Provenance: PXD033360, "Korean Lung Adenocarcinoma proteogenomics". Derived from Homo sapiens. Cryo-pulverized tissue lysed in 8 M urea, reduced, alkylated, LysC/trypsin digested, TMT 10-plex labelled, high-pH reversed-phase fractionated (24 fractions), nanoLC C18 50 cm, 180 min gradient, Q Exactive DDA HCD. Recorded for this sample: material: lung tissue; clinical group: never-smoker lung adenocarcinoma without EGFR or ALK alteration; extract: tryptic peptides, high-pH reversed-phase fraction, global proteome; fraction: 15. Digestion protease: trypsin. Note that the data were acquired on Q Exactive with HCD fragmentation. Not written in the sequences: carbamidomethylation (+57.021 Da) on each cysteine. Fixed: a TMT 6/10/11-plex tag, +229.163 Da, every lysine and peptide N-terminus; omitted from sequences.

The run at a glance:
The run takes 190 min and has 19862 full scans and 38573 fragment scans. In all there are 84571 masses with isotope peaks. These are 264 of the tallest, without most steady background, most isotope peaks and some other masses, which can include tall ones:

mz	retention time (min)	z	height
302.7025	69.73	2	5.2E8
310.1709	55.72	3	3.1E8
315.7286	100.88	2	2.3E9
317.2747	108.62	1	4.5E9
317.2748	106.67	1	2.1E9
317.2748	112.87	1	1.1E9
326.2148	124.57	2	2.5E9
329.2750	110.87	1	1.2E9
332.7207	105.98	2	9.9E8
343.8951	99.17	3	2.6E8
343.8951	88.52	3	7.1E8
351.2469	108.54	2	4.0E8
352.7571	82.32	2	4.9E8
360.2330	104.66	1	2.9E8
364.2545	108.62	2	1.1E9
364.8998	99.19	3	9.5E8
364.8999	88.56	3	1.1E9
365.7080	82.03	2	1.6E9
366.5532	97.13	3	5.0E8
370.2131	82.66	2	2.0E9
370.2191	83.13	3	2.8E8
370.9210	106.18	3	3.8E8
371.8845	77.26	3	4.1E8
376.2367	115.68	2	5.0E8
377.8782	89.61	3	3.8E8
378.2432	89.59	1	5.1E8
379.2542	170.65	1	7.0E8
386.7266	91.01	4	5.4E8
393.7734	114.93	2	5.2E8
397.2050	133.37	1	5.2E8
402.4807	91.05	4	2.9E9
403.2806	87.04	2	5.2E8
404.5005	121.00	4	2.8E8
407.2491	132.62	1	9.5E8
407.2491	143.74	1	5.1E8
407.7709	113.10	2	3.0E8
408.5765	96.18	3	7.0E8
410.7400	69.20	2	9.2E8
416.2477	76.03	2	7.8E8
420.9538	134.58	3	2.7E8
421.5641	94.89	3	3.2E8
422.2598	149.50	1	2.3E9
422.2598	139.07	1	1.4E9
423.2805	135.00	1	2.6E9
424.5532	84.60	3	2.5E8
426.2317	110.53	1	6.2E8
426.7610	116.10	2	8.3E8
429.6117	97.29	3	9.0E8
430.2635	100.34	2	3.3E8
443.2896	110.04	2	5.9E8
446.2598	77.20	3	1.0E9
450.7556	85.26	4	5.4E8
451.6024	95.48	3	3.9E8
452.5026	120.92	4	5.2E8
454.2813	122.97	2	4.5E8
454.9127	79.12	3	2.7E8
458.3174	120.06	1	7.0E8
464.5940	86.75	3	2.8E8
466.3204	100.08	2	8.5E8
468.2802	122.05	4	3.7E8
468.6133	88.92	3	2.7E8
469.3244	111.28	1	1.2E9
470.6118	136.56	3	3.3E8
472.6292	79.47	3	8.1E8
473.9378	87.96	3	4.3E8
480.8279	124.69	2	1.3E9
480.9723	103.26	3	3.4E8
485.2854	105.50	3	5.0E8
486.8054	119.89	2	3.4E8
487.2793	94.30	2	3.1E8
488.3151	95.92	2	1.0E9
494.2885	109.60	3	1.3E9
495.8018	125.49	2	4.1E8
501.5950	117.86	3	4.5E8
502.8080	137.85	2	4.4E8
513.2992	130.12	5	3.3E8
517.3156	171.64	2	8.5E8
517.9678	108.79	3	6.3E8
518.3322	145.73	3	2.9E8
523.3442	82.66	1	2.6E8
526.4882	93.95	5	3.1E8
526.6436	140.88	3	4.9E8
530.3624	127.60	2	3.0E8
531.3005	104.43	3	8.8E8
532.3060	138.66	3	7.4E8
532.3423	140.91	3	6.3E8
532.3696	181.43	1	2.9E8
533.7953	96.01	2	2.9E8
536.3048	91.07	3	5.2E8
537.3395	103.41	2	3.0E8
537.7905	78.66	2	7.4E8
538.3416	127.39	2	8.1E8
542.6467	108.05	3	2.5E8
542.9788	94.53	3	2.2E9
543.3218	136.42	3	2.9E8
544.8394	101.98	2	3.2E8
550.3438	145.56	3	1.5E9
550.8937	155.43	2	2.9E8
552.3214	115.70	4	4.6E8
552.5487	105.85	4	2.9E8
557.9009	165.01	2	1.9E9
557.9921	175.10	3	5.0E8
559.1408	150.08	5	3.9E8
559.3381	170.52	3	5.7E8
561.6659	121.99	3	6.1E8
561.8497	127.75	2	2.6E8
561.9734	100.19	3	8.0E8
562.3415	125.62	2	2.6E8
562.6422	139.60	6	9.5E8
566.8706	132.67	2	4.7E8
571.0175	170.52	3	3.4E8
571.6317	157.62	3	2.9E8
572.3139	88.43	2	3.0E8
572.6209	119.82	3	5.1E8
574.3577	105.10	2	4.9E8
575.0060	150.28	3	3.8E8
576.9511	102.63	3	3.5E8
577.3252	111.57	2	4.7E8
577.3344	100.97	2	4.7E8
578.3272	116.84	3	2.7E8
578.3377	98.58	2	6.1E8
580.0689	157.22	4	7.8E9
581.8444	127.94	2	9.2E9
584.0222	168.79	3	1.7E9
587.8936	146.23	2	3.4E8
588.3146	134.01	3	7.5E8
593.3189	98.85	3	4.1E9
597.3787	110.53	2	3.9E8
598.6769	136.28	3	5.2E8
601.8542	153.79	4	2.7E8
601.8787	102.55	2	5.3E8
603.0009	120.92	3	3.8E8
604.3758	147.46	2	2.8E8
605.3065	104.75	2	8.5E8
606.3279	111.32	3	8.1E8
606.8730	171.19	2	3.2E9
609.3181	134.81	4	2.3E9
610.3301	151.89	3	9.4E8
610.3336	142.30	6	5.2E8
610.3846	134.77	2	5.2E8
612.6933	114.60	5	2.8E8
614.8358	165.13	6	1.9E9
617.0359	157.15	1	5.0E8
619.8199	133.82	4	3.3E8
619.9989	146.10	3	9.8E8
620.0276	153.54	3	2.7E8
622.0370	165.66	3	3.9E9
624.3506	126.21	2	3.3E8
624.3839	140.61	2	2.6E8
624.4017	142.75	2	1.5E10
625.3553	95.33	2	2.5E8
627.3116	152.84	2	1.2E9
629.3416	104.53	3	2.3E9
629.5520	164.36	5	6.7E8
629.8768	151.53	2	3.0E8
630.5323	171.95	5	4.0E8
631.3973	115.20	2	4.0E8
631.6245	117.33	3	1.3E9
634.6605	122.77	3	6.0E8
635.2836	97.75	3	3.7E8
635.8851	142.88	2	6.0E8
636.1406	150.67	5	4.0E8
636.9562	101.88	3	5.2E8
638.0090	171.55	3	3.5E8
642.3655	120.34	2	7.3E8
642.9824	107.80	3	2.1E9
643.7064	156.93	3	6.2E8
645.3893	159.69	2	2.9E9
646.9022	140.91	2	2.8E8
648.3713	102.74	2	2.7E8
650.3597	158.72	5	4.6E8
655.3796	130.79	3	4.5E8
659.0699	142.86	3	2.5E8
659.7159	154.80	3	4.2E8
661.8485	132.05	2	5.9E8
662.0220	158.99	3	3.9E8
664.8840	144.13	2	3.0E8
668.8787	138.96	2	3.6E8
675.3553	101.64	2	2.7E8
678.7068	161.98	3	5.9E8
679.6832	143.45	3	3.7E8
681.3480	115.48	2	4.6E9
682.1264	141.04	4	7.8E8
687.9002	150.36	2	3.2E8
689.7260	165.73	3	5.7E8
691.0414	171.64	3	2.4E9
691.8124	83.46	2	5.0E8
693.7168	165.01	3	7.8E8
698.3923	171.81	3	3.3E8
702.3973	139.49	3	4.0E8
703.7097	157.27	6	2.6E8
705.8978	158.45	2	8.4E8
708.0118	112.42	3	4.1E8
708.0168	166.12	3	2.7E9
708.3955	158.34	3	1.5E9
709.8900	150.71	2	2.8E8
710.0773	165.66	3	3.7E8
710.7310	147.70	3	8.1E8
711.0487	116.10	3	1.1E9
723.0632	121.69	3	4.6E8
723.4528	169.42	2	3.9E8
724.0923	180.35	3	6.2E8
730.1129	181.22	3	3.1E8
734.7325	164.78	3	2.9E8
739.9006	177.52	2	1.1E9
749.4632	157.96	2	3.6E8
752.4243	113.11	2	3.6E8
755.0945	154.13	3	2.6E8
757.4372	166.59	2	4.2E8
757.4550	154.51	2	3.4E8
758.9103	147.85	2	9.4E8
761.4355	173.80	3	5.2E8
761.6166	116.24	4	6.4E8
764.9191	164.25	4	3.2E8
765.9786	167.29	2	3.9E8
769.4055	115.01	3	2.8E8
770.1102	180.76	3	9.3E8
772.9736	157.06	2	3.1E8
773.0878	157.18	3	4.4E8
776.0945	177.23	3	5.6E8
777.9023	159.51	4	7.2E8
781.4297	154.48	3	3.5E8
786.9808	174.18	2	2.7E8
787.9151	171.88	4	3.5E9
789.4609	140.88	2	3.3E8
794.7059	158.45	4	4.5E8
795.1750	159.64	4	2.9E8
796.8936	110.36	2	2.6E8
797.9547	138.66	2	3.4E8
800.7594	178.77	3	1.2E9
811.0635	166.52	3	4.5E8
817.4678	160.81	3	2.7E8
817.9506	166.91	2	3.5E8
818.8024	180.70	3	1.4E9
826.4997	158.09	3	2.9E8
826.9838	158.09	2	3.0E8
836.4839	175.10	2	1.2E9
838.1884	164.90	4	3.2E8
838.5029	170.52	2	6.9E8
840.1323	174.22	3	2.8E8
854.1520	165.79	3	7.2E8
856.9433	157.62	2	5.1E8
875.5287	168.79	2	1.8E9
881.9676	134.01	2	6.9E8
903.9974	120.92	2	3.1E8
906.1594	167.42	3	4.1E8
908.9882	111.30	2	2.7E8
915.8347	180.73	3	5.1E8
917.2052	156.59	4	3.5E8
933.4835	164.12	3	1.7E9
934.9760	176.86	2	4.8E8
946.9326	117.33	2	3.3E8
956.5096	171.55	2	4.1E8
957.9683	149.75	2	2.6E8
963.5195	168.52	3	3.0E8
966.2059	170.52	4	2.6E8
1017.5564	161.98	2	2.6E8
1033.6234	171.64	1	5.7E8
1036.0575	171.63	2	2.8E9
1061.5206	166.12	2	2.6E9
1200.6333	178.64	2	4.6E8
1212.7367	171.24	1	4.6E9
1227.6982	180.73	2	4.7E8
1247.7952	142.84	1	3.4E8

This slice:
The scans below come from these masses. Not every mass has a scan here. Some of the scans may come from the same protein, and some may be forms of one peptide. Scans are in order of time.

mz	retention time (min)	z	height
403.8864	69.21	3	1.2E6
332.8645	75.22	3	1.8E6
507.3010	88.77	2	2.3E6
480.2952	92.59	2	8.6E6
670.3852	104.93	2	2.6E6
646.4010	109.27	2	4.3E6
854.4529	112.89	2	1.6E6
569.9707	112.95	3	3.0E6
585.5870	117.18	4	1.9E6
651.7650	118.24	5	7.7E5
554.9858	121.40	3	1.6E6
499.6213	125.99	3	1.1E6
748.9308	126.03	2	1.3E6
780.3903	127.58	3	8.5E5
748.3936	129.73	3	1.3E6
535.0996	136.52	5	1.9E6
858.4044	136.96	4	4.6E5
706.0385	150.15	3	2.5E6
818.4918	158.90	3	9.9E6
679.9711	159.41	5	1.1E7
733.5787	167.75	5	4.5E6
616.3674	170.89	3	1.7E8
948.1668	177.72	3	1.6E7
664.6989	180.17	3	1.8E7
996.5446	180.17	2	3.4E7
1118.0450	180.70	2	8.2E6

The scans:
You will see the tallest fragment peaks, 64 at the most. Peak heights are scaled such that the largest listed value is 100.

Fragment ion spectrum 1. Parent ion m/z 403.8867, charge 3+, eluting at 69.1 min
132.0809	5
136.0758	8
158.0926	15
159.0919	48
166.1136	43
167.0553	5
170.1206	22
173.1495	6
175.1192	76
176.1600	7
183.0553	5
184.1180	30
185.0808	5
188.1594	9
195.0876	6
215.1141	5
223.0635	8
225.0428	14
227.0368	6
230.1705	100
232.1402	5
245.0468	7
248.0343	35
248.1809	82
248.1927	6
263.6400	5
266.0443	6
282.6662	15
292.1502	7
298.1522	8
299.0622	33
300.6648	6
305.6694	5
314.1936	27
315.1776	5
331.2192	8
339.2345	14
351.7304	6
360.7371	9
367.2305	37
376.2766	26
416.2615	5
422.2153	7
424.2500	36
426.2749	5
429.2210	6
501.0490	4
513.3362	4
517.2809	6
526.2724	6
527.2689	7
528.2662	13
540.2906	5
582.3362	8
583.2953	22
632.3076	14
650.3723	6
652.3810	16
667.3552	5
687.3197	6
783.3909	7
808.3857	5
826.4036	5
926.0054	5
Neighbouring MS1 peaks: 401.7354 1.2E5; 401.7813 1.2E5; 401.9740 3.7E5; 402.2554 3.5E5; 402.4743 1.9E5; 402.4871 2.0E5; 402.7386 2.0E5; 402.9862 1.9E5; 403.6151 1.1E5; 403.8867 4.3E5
Matches:
  HGWGPDRR (0.99)
Protein: Lymphocyte cytosolic protein 2 (LCP2, Q13094)
Peak labels: y1 (175.12), y2 (331.22), y2^2 (166.11), y5^2 (300.66), y7^2 (422.22), b1 (367.23), b1^2 (184.12), b2 (424.25), b3^2 (305.67), b4 (667.36), y1-NH3 (158.09), y2-NH3 (314.19), y3-NH3 (429.22), y3-NH3^2 (215.11), y4-NH3 (526.27), y4-NH3^2 (263.64), y5-NH3 (583.30), y5-NH3^2 (292.15), y7-NH3 (826.40), a1 (339.23), a3 (582.34), immonium W (159.09), whole tag (230.17)

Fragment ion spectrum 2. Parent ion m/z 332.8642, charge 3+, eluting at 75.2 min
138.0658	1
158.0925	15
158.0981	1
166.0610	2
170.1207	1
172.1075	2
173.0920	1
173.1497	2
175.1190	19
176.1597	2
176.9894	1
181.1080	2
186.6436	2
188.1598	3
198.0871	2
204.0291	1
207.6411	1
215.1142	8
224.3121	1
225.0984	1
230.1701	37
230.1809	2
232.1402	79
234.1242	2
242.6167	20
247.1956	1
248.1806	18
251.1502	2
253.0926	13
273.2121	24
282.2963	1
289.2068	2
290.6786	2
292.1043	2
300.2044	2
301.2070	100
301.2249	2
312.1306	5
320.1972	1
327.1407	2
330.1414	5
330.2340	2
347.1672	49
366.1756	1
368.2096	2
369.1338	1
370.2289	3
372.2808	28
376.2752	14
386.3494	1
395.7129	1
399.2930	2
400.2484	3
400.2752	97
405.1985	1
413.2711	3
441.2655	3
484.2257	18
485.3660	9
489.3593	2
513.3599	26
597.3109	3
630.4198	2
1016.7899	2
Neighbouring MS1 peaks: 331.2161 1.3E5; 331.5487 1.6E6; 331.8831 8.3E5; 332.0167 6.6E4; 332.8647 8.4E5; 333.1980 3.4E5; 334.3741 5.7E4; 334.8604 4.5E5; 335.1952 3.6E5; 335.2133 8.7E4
Matches:
  AVLHDGR (0.99)
Protein: AarF domain-containing protein kinase 1 (ADCK1, Q86TW2)
Peak labels: y1 (175.12), y2 (232.14), y3 (347.17), y4 (484.23), y4^2 (242.62), y5 (597.31), b1 (301.21), b2 (400.28), b3 (513.36), y1-NH3 (158.09), y2-NH3 (215.11), y3-NH3 (330.14), a1 (273.21), a2 (372.28), a3 (485.37), internal HD-CO (225.10), internal LH (251.15), internal HD (253.09), internal LHD (366.18), whole tag (230.17)

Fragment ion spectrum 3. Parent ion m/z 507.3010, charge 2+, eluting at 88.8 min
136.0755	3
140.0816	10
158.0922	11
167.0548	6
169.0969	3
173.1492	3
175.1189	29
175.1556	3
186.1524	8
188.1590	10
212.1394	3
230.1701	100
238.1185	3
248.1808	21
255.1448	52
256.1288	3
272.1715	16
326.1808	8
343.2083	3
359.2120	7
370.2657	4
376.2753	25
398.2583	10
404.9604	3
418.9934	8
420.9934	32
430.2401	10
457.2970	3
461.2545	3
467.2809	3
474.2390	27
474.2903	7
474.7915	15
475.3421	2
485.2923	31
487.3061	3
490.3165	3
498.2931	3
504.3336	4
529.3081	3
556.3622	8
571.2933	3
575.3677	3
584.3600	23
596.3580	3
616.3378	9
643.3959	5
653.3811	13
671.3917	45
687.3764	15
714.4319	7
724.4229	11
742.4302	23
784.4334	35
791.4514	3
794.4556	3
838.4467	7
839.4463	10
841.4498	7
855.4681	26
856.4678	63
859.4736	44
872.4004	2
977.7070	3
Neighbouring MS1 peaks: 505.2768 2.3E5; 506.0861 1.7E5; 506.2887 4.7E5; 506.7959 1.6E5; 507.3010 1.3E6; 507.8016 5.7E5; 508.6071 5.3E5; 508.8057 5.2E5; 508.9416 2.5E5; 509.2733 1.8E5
Matches:
  PASVSAPR (0.99)
Protein: General transcription factor IIF subunit 2 (GTF2F2, P13984)
Peak labels: y1 (175.12), y2 (272.17), y3 (343.21), y4 (430.24), y5 (529.31), y6 (616.34), y7 (687.38), b2 (398.26), b3 (485.29), b4 (584.36), b5 (671.39), b6 (742.43), y1-NH3 (158.09), y2-NH3 (255.14), y3-NH3 (326.18), b3-H2O (467.28), b5-H2O (653.38), b6-H2O (724.42), a2 (370.27), a3 (457.30), a4 (556.36), a5 (643.40), a6 (714.43), precursor-H2O^2 (498.29), internal SAP-H2O (238.12), internal SAP (256.13), whole tag (230.17)

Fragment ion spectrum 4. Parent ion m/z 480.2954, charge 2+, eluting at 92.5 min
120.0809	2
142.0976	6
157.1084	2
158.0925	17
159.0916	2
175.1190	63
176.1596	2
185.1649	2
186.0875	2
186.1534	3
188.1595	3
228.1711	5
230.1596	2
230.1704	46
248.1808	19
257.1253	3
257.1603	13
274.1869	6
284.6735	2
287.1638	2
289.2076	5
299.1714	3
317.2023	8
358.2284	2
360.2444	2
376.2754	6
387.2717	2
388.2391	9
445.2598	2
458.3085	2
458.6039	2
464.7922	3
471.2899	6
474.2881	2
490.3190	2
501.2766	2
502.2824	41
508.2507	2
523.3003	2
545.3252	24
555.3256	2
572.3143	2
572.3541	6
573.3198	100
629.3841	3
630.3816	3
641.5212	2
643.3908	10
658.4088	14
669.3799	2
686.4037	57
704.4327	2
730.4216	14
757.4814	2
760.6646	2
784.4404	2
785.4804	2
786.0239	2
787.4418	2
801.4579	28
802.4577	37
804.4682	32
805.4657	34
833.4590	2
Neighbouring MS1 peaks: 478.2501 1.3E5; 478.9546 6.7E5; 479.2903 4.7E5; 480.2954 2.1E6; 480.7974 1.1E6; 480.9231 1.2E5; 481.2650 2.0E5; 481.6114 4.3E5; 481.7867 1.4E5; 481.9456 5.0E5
Matches:
  SANALVR (0.99)
Protein: Solute carrier family 12 member 9 (SLC12A9, Q9BXP2)
Peak labels: y1 (175.12), y2 (274.19), y3 (387.27), y4 (458.31), y5 (572.35), y6 (643.39), b1 (317.20), b2 (388.24), b3 (502.28), b4 (573.32), b5 (686.40), y1-H2O (157.11), y1-NH3 (158.09), y2-NH3 (257.16), y5-NH3 (555.33), b5-NH3 (669.38), a1 (289.21), a2 (360.24), a3 (474.29), a4 (545.33), a5 (658.41), precursor-H2O^2 (471.29), internal AN (186.09), internal ANA (257.13), internal NAL (299.17), whole tag (230.17)

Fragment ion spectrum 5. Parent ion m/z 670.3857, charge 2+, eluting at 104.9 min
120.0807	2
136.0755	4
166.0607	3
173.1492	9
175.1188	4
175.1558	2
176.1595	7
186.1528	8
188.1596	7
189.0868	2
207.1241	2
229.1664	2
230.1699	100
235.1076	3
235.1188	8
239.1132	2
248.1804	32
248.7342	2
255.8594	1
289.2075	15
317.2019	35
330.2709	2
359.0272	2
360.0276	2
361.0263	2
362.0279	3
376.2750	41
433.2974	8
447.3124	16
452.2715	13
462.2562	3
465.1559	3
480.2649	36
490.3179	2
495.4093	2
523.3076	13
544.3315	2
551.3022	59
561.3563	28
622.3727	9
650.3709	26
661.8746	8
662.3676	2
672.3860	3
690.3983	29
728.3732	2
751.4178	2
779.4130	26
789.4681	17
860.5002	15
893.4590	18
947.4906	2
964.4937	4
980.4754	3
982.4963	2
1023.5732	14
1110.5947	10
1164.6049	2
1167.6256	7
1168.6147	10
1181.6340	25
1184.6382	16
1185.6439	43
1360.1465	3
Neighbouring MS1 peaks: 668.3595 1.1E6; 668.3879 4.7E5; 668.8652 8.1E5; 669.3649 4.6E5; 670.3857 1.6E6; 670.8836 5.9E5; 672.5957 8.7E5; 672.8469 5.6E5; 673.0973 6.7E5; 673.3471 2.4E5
Matches:
  SYAVENAK (0.99)
Protein: Tryptophan--tRNA ligase, cytoplasmic (WARS1, P23381)
Peak labels: y1 (376.28), y2 (447.31), y3 (561.36), y4 (690.40), y5 (789.47), y6 (860.50), y7 (1023.57), b1 (317.20), b2 (480.26), b3 (551.30), b4 (650.37), b5 (779.41), b6 (893.46), b7 (964.49), y3-NH3 (544.33), y4-H2O (672.39), b2-H2O (462.26), a1 (289.21), a2 (452.27), a3 (523.31), a4 (622.37), a5 (751.42), precursor-NH3^2 (661.87), internal YA (235.11), immonium Y (136.08), whole tag (230.17)

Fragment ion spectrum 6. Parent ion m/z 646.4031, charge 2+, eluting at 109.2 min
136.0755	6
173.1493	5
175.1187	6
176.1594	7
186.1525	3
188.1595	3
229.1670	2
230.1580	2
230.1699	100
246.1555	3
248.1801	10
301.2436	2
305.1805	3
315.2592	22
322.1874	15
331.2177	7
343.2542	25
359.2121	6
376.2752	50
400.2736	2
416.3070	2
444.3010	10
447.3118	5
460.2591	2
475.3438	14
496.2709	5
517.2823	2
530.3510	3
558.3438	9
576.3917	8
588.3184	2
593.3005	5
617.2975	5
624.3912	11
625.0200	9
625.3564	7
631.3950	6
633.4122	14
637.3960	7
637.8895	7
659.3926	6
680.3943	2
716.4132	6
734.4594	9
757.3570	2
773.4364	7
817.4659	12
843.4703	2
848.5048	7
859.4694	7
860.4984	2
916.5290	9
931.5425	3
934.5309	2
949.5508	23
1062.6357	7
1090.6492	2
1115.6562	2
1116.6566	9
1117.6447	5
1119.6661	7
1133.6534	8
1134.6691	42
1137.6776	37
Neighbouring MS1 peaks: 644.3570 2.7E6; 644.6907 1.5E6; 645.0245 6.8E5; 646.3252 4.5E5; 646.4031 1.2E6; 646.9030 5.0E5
Matches:
  LTNTGTVK (0.99)
Protein: Beta-1,3-galactosyl-O-glycosyl-glycoprotein beta-1,6-N-acetylglucosaminyltransferase (GCNT1, Q02742)
Peak labels: y1 (376.28), y2 (475.34), y3 (576.39), y4 (633.41), y5 (734.46), y6 (848.50), y7 (949.55), b1 (343.25), b2 (444.30), b3 (558.34), b4 (659.39), b5 (716.41), b6 (817.47), b7 (916.53), y7-H2O (931.54), a1 (315.26), a2 (416.31), a3 (530.35), a4 (631.40), precursor-H2O^2 (637.40), precursor-NH3^2 (637.89), whole tag (230.17)

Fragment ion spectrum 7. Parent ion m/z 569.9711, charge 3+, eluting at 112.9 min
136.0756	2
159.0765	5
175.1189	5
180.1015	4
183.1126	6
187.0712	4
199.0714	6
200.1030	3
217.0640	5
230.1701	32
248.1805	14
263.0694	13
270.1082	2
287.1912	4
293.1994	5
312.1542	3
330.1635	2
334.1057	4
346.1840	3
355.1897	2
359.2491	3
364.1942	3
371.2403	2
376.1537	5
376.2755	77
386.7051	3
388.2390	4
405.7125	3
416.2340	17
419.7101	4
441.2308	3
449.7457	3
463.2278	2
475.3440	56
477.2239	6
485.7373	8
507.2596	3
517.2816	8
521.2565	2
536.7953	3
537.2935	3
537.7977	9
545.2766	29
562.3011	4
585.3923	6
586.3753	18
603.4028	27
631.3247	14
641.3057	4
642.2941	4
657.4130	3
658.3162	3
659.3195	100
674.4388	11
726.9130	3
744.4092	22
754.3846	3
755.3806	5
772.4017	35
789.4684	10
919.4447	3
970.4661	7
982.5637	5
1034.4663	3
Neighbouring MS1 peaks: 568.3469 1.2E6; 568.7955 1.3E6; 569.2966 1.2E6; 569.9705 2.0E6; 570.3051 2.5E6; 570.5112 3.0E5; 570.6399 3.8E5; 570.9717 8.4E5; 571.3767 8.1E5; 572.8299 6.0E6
Matches:
  GEENLM(ox)DAQVK (0.99)
Protein: T-complex protein 1 subunit theta (CCT8, P50990)
Peak labels: y1 (376.28), y2 (475.34), y3 (603.40), y4 (674.44), y5 (789.47), b1 (287.19), b2 (416.23), b3 (545.28), b4 (659.32), b5 (772.40), b6 (919.44), b7 (1034.47), y1-NH3 (359.25), y3-H2O (585.39), y3-NH3 (586.38), y4-NH3 (657.41), b4-H2O (641.31), b4-NH3 (642.29), b5-NH3 (755.38), b7-CH4SO (970.47), a2 (388.24), a3 (517.28), a4 (631.32), a5 (744.41), internal DA-CO (159.08), internal DA (187.07), internal AQ (200.10), internal M(ox)D (263.07), internal M(ox)DA (334.11), internal LM(ox)D (376.15), whole tag (230.17)

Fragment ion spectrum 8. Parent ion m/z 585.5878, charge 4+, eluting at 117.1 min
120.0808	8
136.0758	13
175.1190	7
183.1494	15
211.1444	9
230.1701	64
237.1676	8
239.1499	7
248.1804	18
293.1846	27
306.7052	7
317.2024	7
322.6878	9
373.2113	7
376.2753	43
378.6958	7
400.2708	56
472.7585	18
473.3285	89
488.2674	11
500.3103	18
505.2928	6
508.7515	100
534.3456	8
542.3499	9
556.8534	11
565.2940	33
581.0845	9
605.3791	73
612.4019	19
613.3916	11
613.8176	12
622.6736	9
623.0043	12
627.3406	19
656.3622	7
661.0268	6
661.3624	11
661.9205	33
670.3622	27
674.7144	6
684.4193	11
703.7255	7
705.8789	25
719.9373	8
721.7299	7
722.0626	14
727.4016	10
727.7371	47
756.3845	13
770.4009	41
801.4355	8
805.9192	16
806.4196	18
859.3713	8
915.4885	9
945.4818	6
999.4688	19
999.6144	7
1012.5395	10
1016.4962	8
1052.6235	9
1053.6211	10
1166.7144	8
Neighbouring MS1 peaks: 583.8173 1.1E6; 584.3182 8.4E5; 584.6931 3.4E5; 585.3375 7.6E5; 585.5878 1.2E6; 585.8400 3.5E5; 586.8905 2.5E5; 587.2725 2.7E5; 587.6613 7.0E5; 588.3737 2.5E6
Matches:
  SNGREQDLPLAEAVRPK as its M+1 isotope (0.99)
Protein: Synapse-associated protein 1 (SYAP1, Q96A49)
Peak labels: y1 (376.28), y2 (473.33), y2^2 (237.17), y5^2 (400.27), y7 (999.61), y7^2 (500.31), y8^2 (556.85), y9^2 (605.38), y10^2 (661.92), y16^3 (674.71), b1 (317.20), b3 (488.27), b4^2 (322.69), b7 (1016.50), b7^2 (508.75), b8^2 (565.29), b9^2 (613.82), b10^2 (670.36), b11^2 (705.88), b12^2 (770.40), b13^2 (805.92), b15^3 (622.67), y3-NH3 (612.40), y3-NH3^2 (306.71), b4-NH3 (627.34), b5-NH3 (756.38), b5-NH3^2 (378.70), b7-NH3 (999.47), b10-H2O^2 (661.36), precursor-NH3^4 (581.08), internal LP-CO (183.15), internal LP (211.14), whole tag (230.17), b15^3 13C (623.00), b13^2 13C (806.42)

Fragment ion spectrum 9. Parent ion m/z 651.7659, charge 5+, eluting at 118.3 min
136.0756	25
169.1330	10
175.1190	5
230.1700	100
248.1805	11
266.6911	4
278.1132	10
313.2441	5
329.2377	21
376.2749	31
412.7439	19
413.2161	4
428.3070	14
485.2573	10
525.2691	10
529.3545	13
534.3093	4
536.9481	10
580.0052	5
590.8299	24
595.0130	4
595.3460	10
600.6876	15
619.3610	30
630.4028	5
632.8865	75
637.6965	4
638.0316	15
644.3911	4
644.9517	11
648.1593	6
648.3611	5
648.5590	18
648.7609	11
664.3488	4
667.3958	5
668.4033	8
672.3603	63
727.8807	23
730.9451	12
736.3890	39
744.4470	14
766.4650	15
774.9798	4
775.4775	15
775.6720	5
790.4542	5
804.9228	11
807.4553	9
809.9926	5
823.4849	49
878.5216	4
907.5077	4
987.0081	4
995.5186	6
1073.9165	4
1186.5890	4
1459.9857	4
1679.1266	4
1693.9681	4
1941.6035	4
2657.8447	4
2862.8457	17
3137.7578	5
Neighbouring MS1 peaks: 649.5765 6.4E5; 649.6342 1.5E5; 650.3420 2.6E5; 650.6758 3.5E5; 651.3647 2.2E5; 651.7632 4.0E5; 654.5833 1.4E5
Matches:
  VVTTNYKPVANHQYNIEYERK as its M+1 isotope (0.99)
Protein: General transcription factor IIF subunit 2 (GTF2F2, P13984)
Peak labels: y1 (376.27), y2^2 (266.69), y4^2 (412.74), y7^2 (590.83), y8^2 (672.36), y9^2 (736.39), y10^2 (804.92), y10^3 (536.95), y14^2 (995.52), b1 (329.24), b2 (428.31), b3 (529.35), b4 (630.40), b5 (744.45), b6 (907.51), b7^2 (632.89), b9^2 (730.95), b10^2 (766.47), b11^2 (823.48), b12^3 (595.01), b13^3 (637.70), y3-NH3 (644.39), y4-NH3 (807.46), y9-NH3^2 (727.88), y14-NH3^2 (987.01), precursor-NH3^5 (648.16), internal NY (278.11), immonium Y (136.08), whole tag (230.17), b12^3 13C (595.35), b13^3 13C (638.03), precursor-NH3^5 13C (648.36), precursor-NH3^5 13C2 (648.56), precursor-NH3^5 13C3 (648.76)

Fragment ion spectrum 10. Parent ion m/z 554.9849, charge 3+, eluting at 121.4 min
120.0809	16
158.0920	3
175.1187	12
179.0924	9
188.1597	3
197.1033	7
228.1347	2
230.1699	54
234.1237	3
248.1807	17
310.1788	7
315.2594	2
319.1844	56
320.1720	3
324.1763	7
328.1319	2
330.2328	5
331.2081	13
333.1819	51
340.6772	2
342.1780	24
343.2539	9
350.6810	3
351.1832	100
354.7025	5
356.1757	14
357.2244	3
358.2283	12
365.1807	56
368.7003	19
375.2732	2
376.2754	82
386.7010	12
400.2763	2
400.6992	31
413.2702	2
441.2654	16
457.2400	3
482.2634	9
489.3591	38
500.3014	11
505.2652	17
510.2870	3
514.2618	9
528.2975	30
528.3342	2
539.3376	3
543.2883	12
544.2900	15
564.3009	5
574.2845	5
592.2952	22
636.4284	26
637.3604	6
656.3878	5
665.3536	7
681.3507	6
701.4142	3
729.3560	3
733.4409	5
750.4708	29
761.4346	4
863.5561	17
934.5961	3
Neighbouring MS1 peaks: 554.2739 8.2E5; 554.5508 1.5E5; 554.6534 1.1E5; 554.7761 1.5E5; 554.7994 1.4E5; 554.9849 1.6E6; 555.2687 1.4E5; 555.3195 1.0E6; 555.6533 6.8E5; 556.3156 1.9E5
Matches:
  GAM(ox)SHALNFIK (0.99)
Protein: Villin-1 (VIL1, P09327)
Peak labels: y1 (376.28), y2 (489.36), y3 (636.43), y4 (750.47), y5 (863.56), y6 (934.60), b2 (358.23), b3 (505.27), b4 (592.30), b5 (729.36), b5^2 (365.18), b6^2 (400.70), b7^2 (457.24), b8^2 (514.26), y4-NH3 (733.44), b3-CH4SO (441.27), b4-CH4SO (528.30), b4-H2O (574.28), b5-CH4SO (665.35), b5-H2O^2 (356.18), a2 (330.23), a4 (564.30), internal LN (228.13), immonium F (120.08), whole tag (230.17)

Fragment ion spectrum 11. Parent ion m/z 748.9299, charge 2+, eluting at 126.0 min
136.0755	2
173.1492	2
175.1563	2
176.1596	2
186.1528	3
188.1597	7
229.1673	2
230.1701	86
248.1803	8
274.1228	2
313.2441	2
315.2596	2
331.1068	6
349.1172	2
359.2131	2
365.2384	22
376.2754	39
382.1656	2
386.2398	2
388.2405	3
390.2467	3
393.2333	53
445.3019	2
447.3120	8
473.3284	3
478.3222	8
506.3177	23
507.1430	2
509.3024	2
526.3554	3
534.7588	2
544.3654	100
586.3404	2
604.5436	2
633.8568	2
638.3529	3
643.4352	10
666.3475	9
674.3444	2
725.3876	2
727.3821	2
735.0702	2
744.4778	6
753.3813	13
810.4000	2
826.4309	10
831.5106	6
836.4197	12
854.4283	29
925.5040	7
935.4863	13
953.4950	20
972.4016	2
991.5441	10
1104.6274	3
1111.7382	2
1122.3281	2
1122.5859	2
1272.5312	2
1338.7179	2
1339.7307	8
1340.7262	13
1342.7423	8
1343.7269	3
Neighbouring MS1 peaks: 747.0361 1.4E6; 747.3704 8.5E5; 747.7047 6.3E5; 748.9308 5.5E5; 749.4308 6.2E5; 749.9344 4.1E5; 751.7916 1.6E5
Matches:
  YICSTVPAK (0.99)
Protein: Dedicator of cytokinesis protein 9 (DOCK9, Q9BZ29)
Peak labels: y1 (376.28), y2 (447.31), y3 (544.37), y4 (643.44), y5 (744.48), y6 (831.51), y7 (991.54), y8 (1104.63), b1 (393.23), b2 (506.32), b3 (666.35), b4 (753.38), b5 (854.43), b6 (953.50), y3-H2O (526.36), b5-H2O (836.42), b6-H2O (935.49), a1 (365.24), a2 (478.32), a3 (638.35), a4 (725.39), a5 (826.43), a6 (925.50), internal IC (274.12), internal CST-H2O (331.11), internal CST (349.12), immonium Y (136.08), whole tag (230.17)

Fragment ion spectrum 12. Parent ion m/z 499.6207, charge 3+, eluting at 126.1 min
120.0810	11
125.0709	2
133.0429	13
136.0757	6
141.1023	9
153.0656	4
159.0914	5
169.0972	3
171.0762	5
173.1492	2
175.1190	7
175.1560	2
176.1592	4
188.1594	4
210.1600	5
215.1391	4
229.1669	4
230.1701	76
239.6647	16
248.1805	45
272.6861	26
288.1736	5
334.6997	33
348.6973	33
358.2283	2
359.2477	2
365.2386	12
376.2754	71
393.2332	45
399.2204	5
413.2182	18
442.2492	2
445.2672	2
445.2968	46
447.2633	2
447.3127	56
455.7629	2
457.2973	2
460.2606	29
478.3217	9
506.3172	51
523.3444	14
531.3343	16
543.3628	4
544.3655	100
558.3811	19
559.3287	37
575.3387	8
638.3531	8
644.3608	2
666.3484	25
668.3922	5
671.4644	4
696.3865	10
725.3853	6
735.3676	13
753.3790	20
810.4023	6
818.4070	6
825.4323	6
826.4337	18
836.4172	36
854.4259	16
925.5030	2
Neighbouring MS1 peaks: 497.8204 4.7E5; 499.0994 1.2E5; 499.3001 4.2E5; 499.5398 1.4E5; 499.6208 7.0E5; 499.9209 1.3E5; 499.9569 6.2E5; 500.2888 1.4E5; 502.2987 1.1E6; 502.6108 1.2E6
The same neutral mass as scan 11, at another charge and at about the same time. Shared peaks include that scan's b1, b2, b3, b4, b5, y1, y2 and y3.
Matches:
  YICSTVPAK (0.99)
Protein: Dedicator of cytokinesis protein 9 (DOCK9, Q9BZ29)
Peak labels: y1 (376.28), y2 (447.31), y3 (544.37), y3^2 (272.69), b1 (393.23), b2 (506.32), b3 (666.35), b4 (753.38), b5 (854.43), y1-NH3 (359.25), b4-H2O (735.37), b5-H2O (836.42), a1 (365.24), a2 (478.32), a3 (638.35), a4 (725.39), a5 (826.43), internal PA-CO (141.10), internal PA (169.10), immonium C(cam) (133.04), immonium Y (136.08), whole tag (230.17)

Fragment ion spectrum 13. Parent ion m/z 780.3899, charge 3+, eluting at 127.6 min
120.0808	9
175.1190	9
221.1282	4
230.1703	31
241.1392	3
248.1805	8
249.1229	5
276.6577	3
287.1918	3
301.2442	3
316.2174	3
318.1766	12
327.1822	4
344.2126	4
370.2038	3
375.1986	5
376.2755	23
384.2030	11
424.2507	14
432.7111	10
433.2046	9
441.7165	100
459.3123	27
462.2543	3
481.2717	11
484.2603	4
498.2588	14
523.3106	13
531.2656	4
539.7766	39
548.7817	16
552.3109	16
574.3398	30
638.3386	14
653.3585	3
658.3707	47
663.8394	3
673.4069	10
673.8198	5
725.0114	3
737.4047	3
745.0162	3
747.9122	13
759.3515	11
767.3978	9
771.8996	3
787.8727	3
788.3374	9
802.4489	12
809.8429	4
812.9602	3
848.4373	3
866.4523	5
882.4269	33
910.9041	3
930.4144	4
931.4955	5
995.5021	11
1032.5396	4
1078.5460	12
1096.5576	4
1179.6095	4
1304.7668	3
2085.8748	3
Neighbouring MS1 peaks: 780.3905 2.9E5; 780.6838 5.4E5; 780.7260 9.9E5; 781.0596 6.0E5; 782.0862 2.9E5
Matches:
  GHGATNDLTFTEEVDM(ox)K (0.90)
  GHGATNDLTTFEEVDM(ox)K (0.05)
Protein: Inter-alpha-trypsin inhibitor heavy chain H3 (ITIH3, Q06033)
Peak labels (top candidate): y1 (376.28), y2 (523.31), y3 (638.34), y4 (737.40), y5 (866.45), b1 (287.19), b2 (424.25), b3 (481.27), b3^2 (241.14), b4 (552.31), b4^2 (276.66), b5 (653.36), b5^2 (327.18), b6 (767.40), b6^2 (384.20), b7 (882.43), b7^2 (441.72), b8 (995.50), b8^2 (498.26), b9 (1096.56), b9^2 (548.78), y2-CH4SO (459.31), y3-CH4SO (574.34), y4-CH4SO (673.41), y5-CH4SO (802.45), y5-H2O (848.44), y6-CH4SO (931.50), y7-CH4SO (1032.54), y8-CH4SO (1179.61), b5-H2O^2 (318.18), b6-H2O^2 (375.20), b7-H2O^2 (432.71), b7-NH3^2 (433.20), b9-H2O (1078.55), b9-H2O^2 (539.78), b11-H2O^2 (663.84), internal TF-CO (221.13), internal TF (249.12), immonium F (120.08), whole tag (230.17)

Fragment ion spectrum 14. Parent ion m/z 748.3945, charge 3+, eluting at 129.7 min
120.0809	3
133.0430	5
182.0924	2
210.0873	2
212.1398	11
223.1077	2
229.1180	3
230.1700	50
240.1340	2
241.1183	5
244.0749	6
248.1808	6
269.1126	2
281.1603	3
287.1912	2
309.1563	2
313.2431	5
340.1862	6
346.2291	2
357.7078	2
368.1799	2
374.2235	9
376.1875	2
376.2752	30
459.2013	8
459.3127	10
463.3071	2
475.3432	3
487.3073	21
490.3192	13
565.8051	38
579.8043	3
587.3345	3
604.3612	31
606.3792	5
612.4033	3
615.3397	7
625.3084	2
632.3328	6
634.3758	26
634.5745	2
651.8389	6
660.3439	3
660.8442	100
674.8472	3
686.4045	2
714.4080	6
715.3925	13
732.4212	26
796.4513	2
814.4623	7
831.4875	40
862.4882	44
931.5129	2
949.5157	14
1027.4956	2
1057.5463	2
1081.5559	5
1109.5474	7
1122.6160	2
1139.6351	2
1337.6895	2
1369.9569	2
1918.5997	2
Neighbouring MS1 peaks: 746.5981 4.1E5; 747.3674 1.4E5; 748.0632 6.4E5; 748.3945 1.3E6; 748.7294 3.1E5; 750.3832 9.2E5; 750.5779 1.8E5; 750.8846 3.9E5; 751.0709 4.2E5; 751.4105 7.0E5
Matches:
  GSIFLDSCM(ox)GVVQNNK (0.90)
Protein: Dedicator of cytokinesis protein 9 (DOCK9, Q9BZ29)
Peak labels: y1 (376.28), y2 (490.32), y3 (604.36), y4 (732.42), y5 (831.49), b1 (287.19), b2 (374.22), b3 (487.31), b4 (634.38), b6 (862.49), b7 (949.52), b8 (1109.55), y3-NH3 (587.33), y4-H2O (714.41), y4-NH3 (715.39), y5-NH3 (814.46), b7-H2O (931.51), a2 (346.23), a3 (459.31), a4 (606.38), a8 (1081.56), internal LD (229.12), internal FLD (376.19), immonium F (120.08), immonium C(cam) (133.04), whole tag (230.17)

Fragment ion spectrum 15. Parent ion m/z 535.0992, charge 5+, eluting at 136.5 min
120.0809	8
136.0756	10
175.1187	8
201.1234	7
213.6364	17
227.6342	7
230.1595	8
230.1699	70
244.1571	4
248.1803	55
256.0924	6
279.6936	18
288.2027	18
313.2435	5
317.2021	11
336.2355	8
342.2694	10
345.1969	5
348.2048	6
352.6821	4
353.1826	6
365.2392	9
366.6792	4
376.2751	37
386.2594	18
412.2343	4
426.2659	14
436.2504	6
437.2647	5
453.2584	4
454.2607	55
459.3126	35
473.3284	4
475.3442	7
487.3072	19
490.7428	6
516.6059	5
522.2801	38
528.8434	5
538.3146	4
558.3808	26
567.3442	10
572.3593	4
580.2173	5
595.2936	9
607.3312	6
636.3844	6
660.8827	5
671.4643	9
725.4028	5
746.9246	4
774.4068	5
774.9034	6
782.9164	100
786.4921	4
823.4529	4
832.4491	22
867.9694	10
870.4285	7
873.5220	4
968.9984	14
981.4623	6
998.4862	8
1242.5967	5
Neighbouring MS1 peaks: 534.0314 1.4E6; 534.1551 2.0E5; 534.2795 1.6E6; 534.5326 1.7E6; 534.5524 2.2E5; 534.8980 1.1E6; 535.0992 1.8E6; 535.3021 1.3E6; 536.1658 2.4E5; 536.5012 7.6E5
Matches:
  SHIQQLRVEEDVASDLVM(ox)K (0.90)
Protein: UDP-glucose:glycoprotein glucosyltransferase 1 (UGGT1, Q9NYU2)
Peak labels: y1 (376.28), b1 (317.20), b2 (454.26), b2^2 (227.63), b3 (567.34), b4^2 (348.20), b5^2 (412.23), b9^2 (660.88), b10^2 (725.40), b11^2 (782.92), b11^3 (522.28), b12^2 (832.45), b13^2 (867.97), b15^2 (969.00), y2-CH4SO (459.31), y3-CH4SO (558.38), y4-CH4SO (671.46), y5-CH4SO (786.49), y6-CH4SO (873.52), b2-H2O (436.25), b7-NH3^2 (538.31), b11-NH3^2 (774.41), a2 (426.27), whole tag (230.17), b11-NH3^2 13C (774.90)

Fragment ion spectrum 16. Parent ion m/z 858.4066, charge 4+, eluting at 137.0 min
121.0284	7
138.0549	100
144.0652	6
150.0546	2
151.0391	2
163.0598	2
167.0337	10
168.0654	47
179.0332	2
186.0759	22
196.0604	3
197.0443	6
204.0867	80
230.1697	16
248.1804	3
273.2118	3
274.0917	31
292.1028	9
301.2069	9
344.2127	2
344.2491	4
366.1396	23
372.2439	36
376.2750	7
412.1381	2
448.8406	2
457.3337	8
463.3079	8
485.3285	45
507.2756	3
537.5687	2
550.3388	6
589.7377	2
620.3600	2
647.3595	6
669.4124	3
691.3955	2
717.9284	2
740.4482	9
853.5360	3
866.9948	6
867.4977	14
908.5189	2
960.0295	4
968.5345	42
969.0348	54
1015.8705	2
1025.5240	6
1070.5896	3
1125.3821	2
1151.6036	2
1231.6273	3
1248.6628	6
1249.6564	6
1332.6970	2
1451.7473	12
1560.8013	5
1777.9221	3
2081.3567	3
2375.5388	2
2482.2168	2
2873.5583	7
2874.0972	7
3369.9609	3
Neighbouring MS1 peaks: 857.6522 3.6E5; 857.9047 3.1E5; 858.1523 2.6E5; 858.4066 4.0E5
Matches:
  AAIPSALDTNSSK with an N-glycan of about 1696 Da, composition not settled, taking the precursor as the M+2 isotope peak (0.90)
Protein: Galectin-3-binding protein (LGALS3BP, Q08380)
Peak labels: y1 (376.28), y2 (463.31), y3 (550.34), y9 (1151.60), y10 (1248.66), b1 (301.21), b2 (372.24), b3 (485.33), b5 (669.41), b6 (740.45), b7 (853.54), y4-NH3 (647.36), y10-NH3 (1231.63), a1 (273.21), a2 (344.25), a3 (457.33), HexNAc fragment (138.05), HexNAc fragment (144.07), HexNAc-2H2O (168.07), HexNAc-H2O (186.08), HexNAc (204.09), HexHexNAc (366.14), Y0^2 (866.99), Y1^2 (968.53), whole tag (230.17), Y1^2 13C (969.03), y10 13C (1249.66)

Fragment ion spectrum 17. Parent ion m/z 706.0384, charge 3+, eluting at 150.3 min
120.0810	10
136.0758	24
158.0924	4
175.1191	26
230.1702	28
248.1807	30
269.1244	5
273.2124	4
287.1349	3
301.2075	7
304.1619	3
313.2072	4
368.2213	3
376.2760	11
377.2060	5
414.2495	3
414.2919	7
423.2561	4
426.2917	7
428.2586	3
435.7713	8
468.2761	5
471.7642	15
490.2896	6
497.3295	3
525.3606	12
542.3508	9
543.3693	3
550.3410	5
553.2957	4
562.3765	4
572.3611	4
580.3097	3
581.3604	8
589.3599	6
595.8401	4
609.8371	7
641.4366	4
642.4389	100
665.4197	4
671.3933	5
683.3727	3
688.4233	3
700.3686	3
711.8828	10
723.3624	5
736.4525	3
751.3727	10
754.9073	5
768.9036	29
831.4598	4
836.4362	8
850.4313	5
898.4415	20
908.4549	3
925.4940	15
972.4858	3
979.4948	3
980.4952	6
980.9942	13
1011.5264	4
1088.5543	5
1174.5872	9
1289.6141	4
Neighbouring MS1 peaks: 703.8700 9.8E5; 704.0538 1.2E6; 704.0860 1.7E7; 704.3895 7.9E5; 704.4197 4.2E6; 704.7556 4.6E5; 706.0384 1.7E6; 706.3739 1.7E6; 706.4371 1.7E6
Matches:
  ALQERDYIFGNYIER (0.99)
Protein: Inter-alpha-trypsin inhibitor heavy chain H3 (ITIH3, Q06033)
Peak labels: y1 (175.12), y2 (304.16), y4 (580.31), y6 (751.37), y7 (898.44), y8 (1011.53), y9 (1174.59), y10 (1289.61), y11^2 (723.36), y14^2 (908.45), b1 (301.21), b2 (414.29), b3 (542.35), b4 (671.39), b5^2 (414.25), b6^2 (471.76), b7^2 (553.30), b8^2 (609.84), b9^2 (683.37), b10^2 (711.88), b11^2 (768.90), b12^2 (850.43), y1-NH3 (158.09), y2-NH3 (287.13), b6-NH3 (925.49), b7-NH3 (1088.55), a1 (273.21), precursor-NH3^3 (700.37), immonium F (120.08), immonium Y (136.08), whole tag (230.17)

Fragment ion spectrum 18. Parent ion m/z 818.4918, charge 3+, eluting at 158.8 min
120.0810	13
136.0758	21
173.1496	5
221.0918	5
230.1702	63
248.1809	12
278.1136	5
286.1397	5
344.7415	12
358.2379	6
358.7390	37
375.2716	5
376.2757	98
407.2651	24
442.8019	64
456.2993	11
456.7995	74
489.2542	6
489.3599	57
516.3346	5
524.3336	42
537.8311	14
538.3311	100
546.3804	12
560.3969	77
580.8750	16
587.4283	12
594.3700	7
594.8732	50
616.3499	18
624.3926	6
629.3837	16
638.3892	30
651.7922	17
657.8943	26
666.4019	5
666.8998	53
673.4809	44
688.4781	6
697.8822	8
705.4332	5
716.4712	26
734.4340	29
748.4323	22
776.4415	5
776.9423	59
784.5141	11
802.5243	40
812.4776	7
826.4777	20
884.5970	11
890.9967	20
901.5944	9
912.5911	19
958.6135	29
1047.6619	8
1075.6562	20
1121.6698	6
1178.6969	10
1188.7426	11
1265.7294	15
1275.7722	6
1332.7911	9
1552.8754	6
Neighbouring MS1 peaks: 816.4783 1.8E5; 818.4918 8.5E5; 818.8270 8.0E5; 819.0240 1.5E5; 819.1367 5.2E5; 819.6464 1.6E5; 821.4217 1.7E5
Matches:
  KEPVYLSGYGVELAIK (0.99)
Protein: UDP-glucose:glycoprotein glucosyltransferase 1 (UGGT1, Q9NYU2)
Peak labels: y1 (376.28), y2 (489.36), y3 (560.40), y4 (673.48), y5 (802.52), y6 (901.59), y7 (958.61), y8 (1121.67), y9 (1178.70), y10 (1265.73), b1 (587.43), b2 (716.47), b2^2 (358.74), b3^2 (407.27), b4 (912.59), b4^2 (456.80), b5 (1075.66), b5^2 (538.33), b6 (1188.74), b6^2 (594.87), b7 (1275.77), b7^2 (638.39), b8 (1332.79), b8^2 (666.90), b9^2 (748.43), b10 (1552.88), b10^2 (776.94), b11^2 (826.48), b12^2 (891.00), y5-H2O (784.51), b7-H2O^2 (629.38), b8-H2O^2 (657.89), a2 (688.48), a4 (884.60), a5 (1047.66), internal GY (221.09), internal GYG (278.11), internal GVE (286.14), immonium Y (136.08), whole tag (230.17)

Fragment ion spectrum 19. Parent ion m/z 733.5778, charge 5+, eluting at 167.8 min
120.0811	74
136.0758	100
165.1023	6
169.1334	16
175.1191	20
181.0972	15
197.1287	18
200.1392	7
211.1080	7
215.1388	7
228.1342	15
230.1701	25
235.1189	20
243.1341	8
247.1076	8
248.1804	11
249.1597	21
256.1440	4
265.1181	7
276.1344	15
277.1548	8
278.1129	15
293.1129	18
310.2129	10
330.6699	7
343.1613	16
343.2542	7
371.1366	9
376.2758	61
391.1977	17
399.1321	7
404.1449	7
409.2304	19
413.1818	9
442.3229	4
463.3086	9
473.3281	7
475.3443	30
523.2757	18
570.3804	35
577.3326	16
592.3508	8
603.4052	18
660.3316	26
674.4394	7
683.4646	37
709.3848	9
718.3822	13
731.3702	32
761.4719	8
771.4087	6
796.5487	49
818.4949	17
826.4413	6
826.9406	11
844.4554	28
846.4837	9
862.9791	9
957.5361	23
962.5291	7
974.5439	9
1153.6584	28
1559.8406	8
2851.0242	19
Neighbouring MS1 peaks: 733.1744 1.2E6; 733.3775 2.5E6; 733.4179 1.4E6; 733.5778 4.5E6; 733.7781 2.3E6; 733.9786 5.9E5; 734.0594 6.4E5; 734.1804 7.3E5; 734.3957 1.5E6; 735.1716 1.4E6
Matches: unidentified

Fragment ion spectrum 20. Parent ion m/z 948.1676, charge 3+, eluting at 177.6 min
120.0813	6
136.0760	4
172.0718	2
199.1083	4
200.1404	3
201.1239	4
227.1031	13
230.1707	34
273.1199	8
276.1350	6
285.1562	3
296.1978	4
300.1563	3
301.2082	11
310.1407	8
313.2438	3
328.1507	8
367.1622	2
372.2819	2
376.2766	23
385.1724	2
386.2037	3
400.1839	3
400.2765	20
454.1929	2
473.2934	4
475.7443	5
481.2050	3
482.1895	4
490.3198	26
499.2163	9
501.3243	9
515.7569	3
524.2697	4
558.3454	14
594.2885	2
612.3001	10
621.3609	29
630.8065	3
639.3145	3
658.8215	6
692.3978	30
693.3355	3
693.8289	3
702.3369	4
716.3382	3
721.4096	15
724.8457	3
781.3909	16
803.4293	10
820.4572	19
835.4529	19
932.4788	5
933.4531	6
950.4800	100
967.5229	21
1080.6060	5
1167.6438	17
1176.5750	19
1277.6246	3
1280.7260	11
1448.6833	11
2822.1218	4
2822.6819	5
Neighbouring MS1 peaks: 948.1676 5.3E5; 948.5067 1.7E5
Matches: no reliable match

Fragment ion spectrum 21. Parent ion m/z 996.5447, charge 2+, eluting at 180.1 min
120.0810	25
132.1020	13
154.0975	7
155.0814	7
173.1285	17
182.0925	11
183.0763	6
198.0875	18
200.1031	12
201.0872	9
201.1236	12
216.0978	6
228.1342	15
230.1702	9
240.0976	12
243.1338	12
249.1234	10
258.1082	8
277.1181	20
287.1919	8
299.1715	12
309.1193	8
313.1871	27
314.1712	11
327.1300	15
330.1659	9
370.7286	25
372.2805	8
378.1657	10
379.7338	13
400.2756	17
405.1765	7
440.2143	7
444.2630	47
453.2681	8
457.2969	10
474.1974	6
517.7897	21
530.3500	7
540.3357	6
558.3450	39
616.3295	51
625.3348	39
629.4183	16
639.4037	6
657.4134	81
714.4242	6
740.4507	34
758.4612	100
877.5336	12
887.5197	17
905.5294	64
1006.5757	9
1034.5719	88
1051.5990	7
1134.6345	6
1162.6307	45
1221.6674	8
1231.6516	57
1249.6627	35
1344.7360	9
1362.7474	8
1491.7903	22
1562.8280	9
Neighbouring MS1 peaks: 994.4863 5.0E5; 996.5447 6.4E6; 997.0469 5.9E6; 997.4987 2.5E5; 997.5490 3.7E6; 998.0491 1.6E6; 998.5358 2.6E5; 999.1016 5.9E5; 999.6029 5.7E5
Matches:
  GIGTVTFEQSIEAVQAI (0.99)
Protein: Heterogeneous nuclear ribonucleoprotein M (HNRNPM, P52272)
Peak labels: y1 (132.10), b1 (287.19), b2 (400.28), b3 (457.30), b4 (558.35), b5 (657.41), b6 (758.46), b7 (905.53), b8 (1034.57), b9 (1162.63), b10 (1249.66), b11 (1362.75), b12 (1491.79), b13 (1562.83), y3-H2O (313.19), y3-NH3 (314.17), b4-H2O (540.34), b5-H2O (639.40), b6-H2O (740.45), b7-H2O (887.52), b10-H2O (1231.65), b11-H2O (1344.74), a2 (372.28), a4 (530.35), a5 (629.42), a7 (877.53), a8 (1006.58), a9 (1134.63), a10 (1221.67), internal TV-CO (173.13), internal EA-H2O (183.08), internal QS-H2O (198.09), internal QA (200.10), internal EA (201.09), internal TV (201.12), internal QS (216.10), internal VQ (228.13), internal EQ-H2O (240.10), internal IE (243.13), internal TF (249.12), internal EQ (258.11), internal FE (277.12), internal AVQ (299.17), internal SIE (330.17), internal TFE (378.17), internal FEQ (405.18), immonium F (120.08), whole tag (230.17)

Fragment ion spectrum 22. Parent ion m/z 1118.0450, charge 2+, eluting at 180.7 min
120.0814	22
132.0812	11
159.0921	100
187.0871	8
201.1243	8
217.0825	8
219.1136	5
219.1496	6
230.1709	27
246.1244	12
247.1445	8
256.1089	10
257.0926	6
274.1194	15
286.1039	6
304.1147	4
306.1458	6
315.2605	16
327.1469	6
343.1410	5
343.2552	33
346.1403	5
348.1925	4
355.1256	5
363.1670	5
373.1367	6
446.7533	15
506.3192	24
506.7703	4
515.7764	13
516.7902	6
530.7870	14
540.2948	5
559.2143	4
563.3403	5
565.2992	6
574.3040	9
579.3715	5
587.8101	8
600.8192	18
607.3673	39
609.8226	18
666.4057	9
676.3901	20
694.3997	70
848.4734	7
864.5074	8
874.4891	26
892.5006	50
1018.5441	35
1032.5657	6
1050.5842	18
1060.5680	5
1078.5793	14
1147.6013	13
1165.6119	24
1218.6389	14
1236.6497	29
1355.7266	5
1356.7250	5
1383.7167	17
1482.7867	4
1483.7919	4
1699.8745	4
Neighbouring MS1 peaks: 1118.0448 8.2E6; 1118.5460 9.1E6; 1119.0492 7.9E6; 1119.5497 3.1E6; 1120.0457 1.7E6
Matches:
  IYTSPTWSAFVTDSSWSA (0.99)
Protein: Galectin-3-binding protein (LGALS3BP, Q08380)
Peak labels: y3 (363.17), b1 (343.26), b2 (506.32), b3 (607.37), b4 (694.40), b6 (892.50), b7 (1078.58), b8 (1165.61), b9 (1236.65), b10 (1383.72), b11 (1482.79), b4-H2O (676.39), b6-H2O (874.49), b7-H2O (1060.57), b8-H2O (1147.60), b9-H2O (1218.64), a1 (315.26), a3 (579.37), a4 (666.41), a6 (864.51), a7 (1050.58), a10 (1355.73), internal VT (201.12), internal TD (217.08), internal AF (219.11), internal FV-CO (219.15), internal WS-CO (246.12), internal FV (247.14), internal WS-H2O (256.11), internal WS (274.12), internal TDS-H2O (286.10), internal TDS (304.11), internal SAF (306.15), internal FVT (348.19), immonium F (120.08), immonium W (159.09), whole tag (230.17), a10 13C (1356.73), b11 13C (1483.79)

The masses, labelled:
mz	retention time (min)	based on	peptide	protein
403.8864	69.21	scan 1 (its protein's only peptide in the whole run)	HGWGPDRR	LCP2 (rests on one peptide)
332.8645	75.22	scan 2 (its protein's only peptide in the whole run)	AVLHDGR	ADCK1 (rests on one peptide)
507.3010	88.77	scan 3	PASVSAPR	GTF2F2
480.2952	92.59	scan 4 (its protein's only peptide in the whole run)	SANALVR	SLC12A9 (rests on one peptide)
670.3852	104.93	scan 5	SYAVENAK	WARS1
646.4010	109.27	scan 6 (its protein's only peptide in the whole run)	LTNTGTVK	GCNT1 (rests on one peptide)
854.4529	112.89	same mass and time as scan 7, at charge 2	GEENLM(ox)DAQVK	CCT8
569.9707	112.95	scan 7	GEENLM(ox)DAQVK	CCT8
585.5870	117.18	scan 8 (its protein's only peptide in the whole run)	SNGREQDLPLAEAVRPK as its M+1 isotope	SYAP1 (rests on one peptide)
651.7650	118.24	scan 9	VVTTNYKPVANHQYNIEYERK as its M+1 isotope	GTF2F2
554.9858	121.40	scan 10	GAM(ox)SHALNFIK	VIL1
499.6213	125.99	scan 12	YICSTVPAK	DOCK9
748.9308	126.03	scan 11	YICSTVPAK	DOCK9
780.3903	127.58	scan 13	GHGATNDLTFTEEVDM(ox)K	ITIH3
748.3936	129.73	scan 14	GSIFLDSCM(ox)GVVQNNK	DOCK9
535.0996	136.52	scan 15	SHIQQLRVEEDVASDLVM(ox)K	UGGT1
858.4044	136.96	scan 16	AAIPSALDTNSSK, glycosylated (about 1696 Da of glycan, composition uncertain), taking the precursor as the M+2 isotope peak	LGALS3BP
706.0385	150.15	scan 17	ALQERDYIFGNYIER	ITIH3
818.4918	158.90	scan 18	KEPVYLSGYGVELAIK	UGGT1
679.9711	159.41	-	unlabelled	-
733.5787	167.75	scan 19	unlabelled	-
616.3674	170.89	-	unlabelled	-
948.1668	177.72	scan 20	unlabelled	-
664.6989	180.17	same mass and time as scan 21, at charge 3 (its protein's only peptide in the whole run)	GIGTVTFEQSIEAVQAI	HNRNPM (rests on one peptide)
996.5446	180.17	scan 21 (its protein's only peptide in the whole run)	GIGTVTFEQSIEAVQAI	HNRNPM (rests on one peptide)
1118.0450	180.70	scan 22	IYTSPTWSAFVTDSSWSA	LGALS3BP

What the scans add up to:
- Scans 3 and 9: 2 peptides of General transcription factor IIF subunit 2 (GTF2F2, P13984). These scans cover residues 72-79 and 148-168 of its 249 residues.
- Scans 11, 12 and 14: 2 peptides of Dedicator of cytokinesis protein 9 (DOCK9, Q9BZ29). These scans cover residues 92-100 and 228-243 of its 2069 residues.
- Scans 13 and 17: 2 peptides of Inter-alpha-trypsin inhibitor heavy chain H3 (ITIH3, Q06033). These scans cover residues 521-537 and 542-556 of its 890 residues.
- Scans 15 and 18: 2 peptides of UDP-glucose:glycoprotein glucosyltransferase 1 (UGGT1, Q9NYU2). These scans cover residues 236-251 and 931-949 of its 1555 residues.
- Scans 16 and 22: 2 peptides of Galectin-3-binding protein (LGALS3BP, Q08380). These scans cover residues 408-425 and 542-554 of its 585 residues.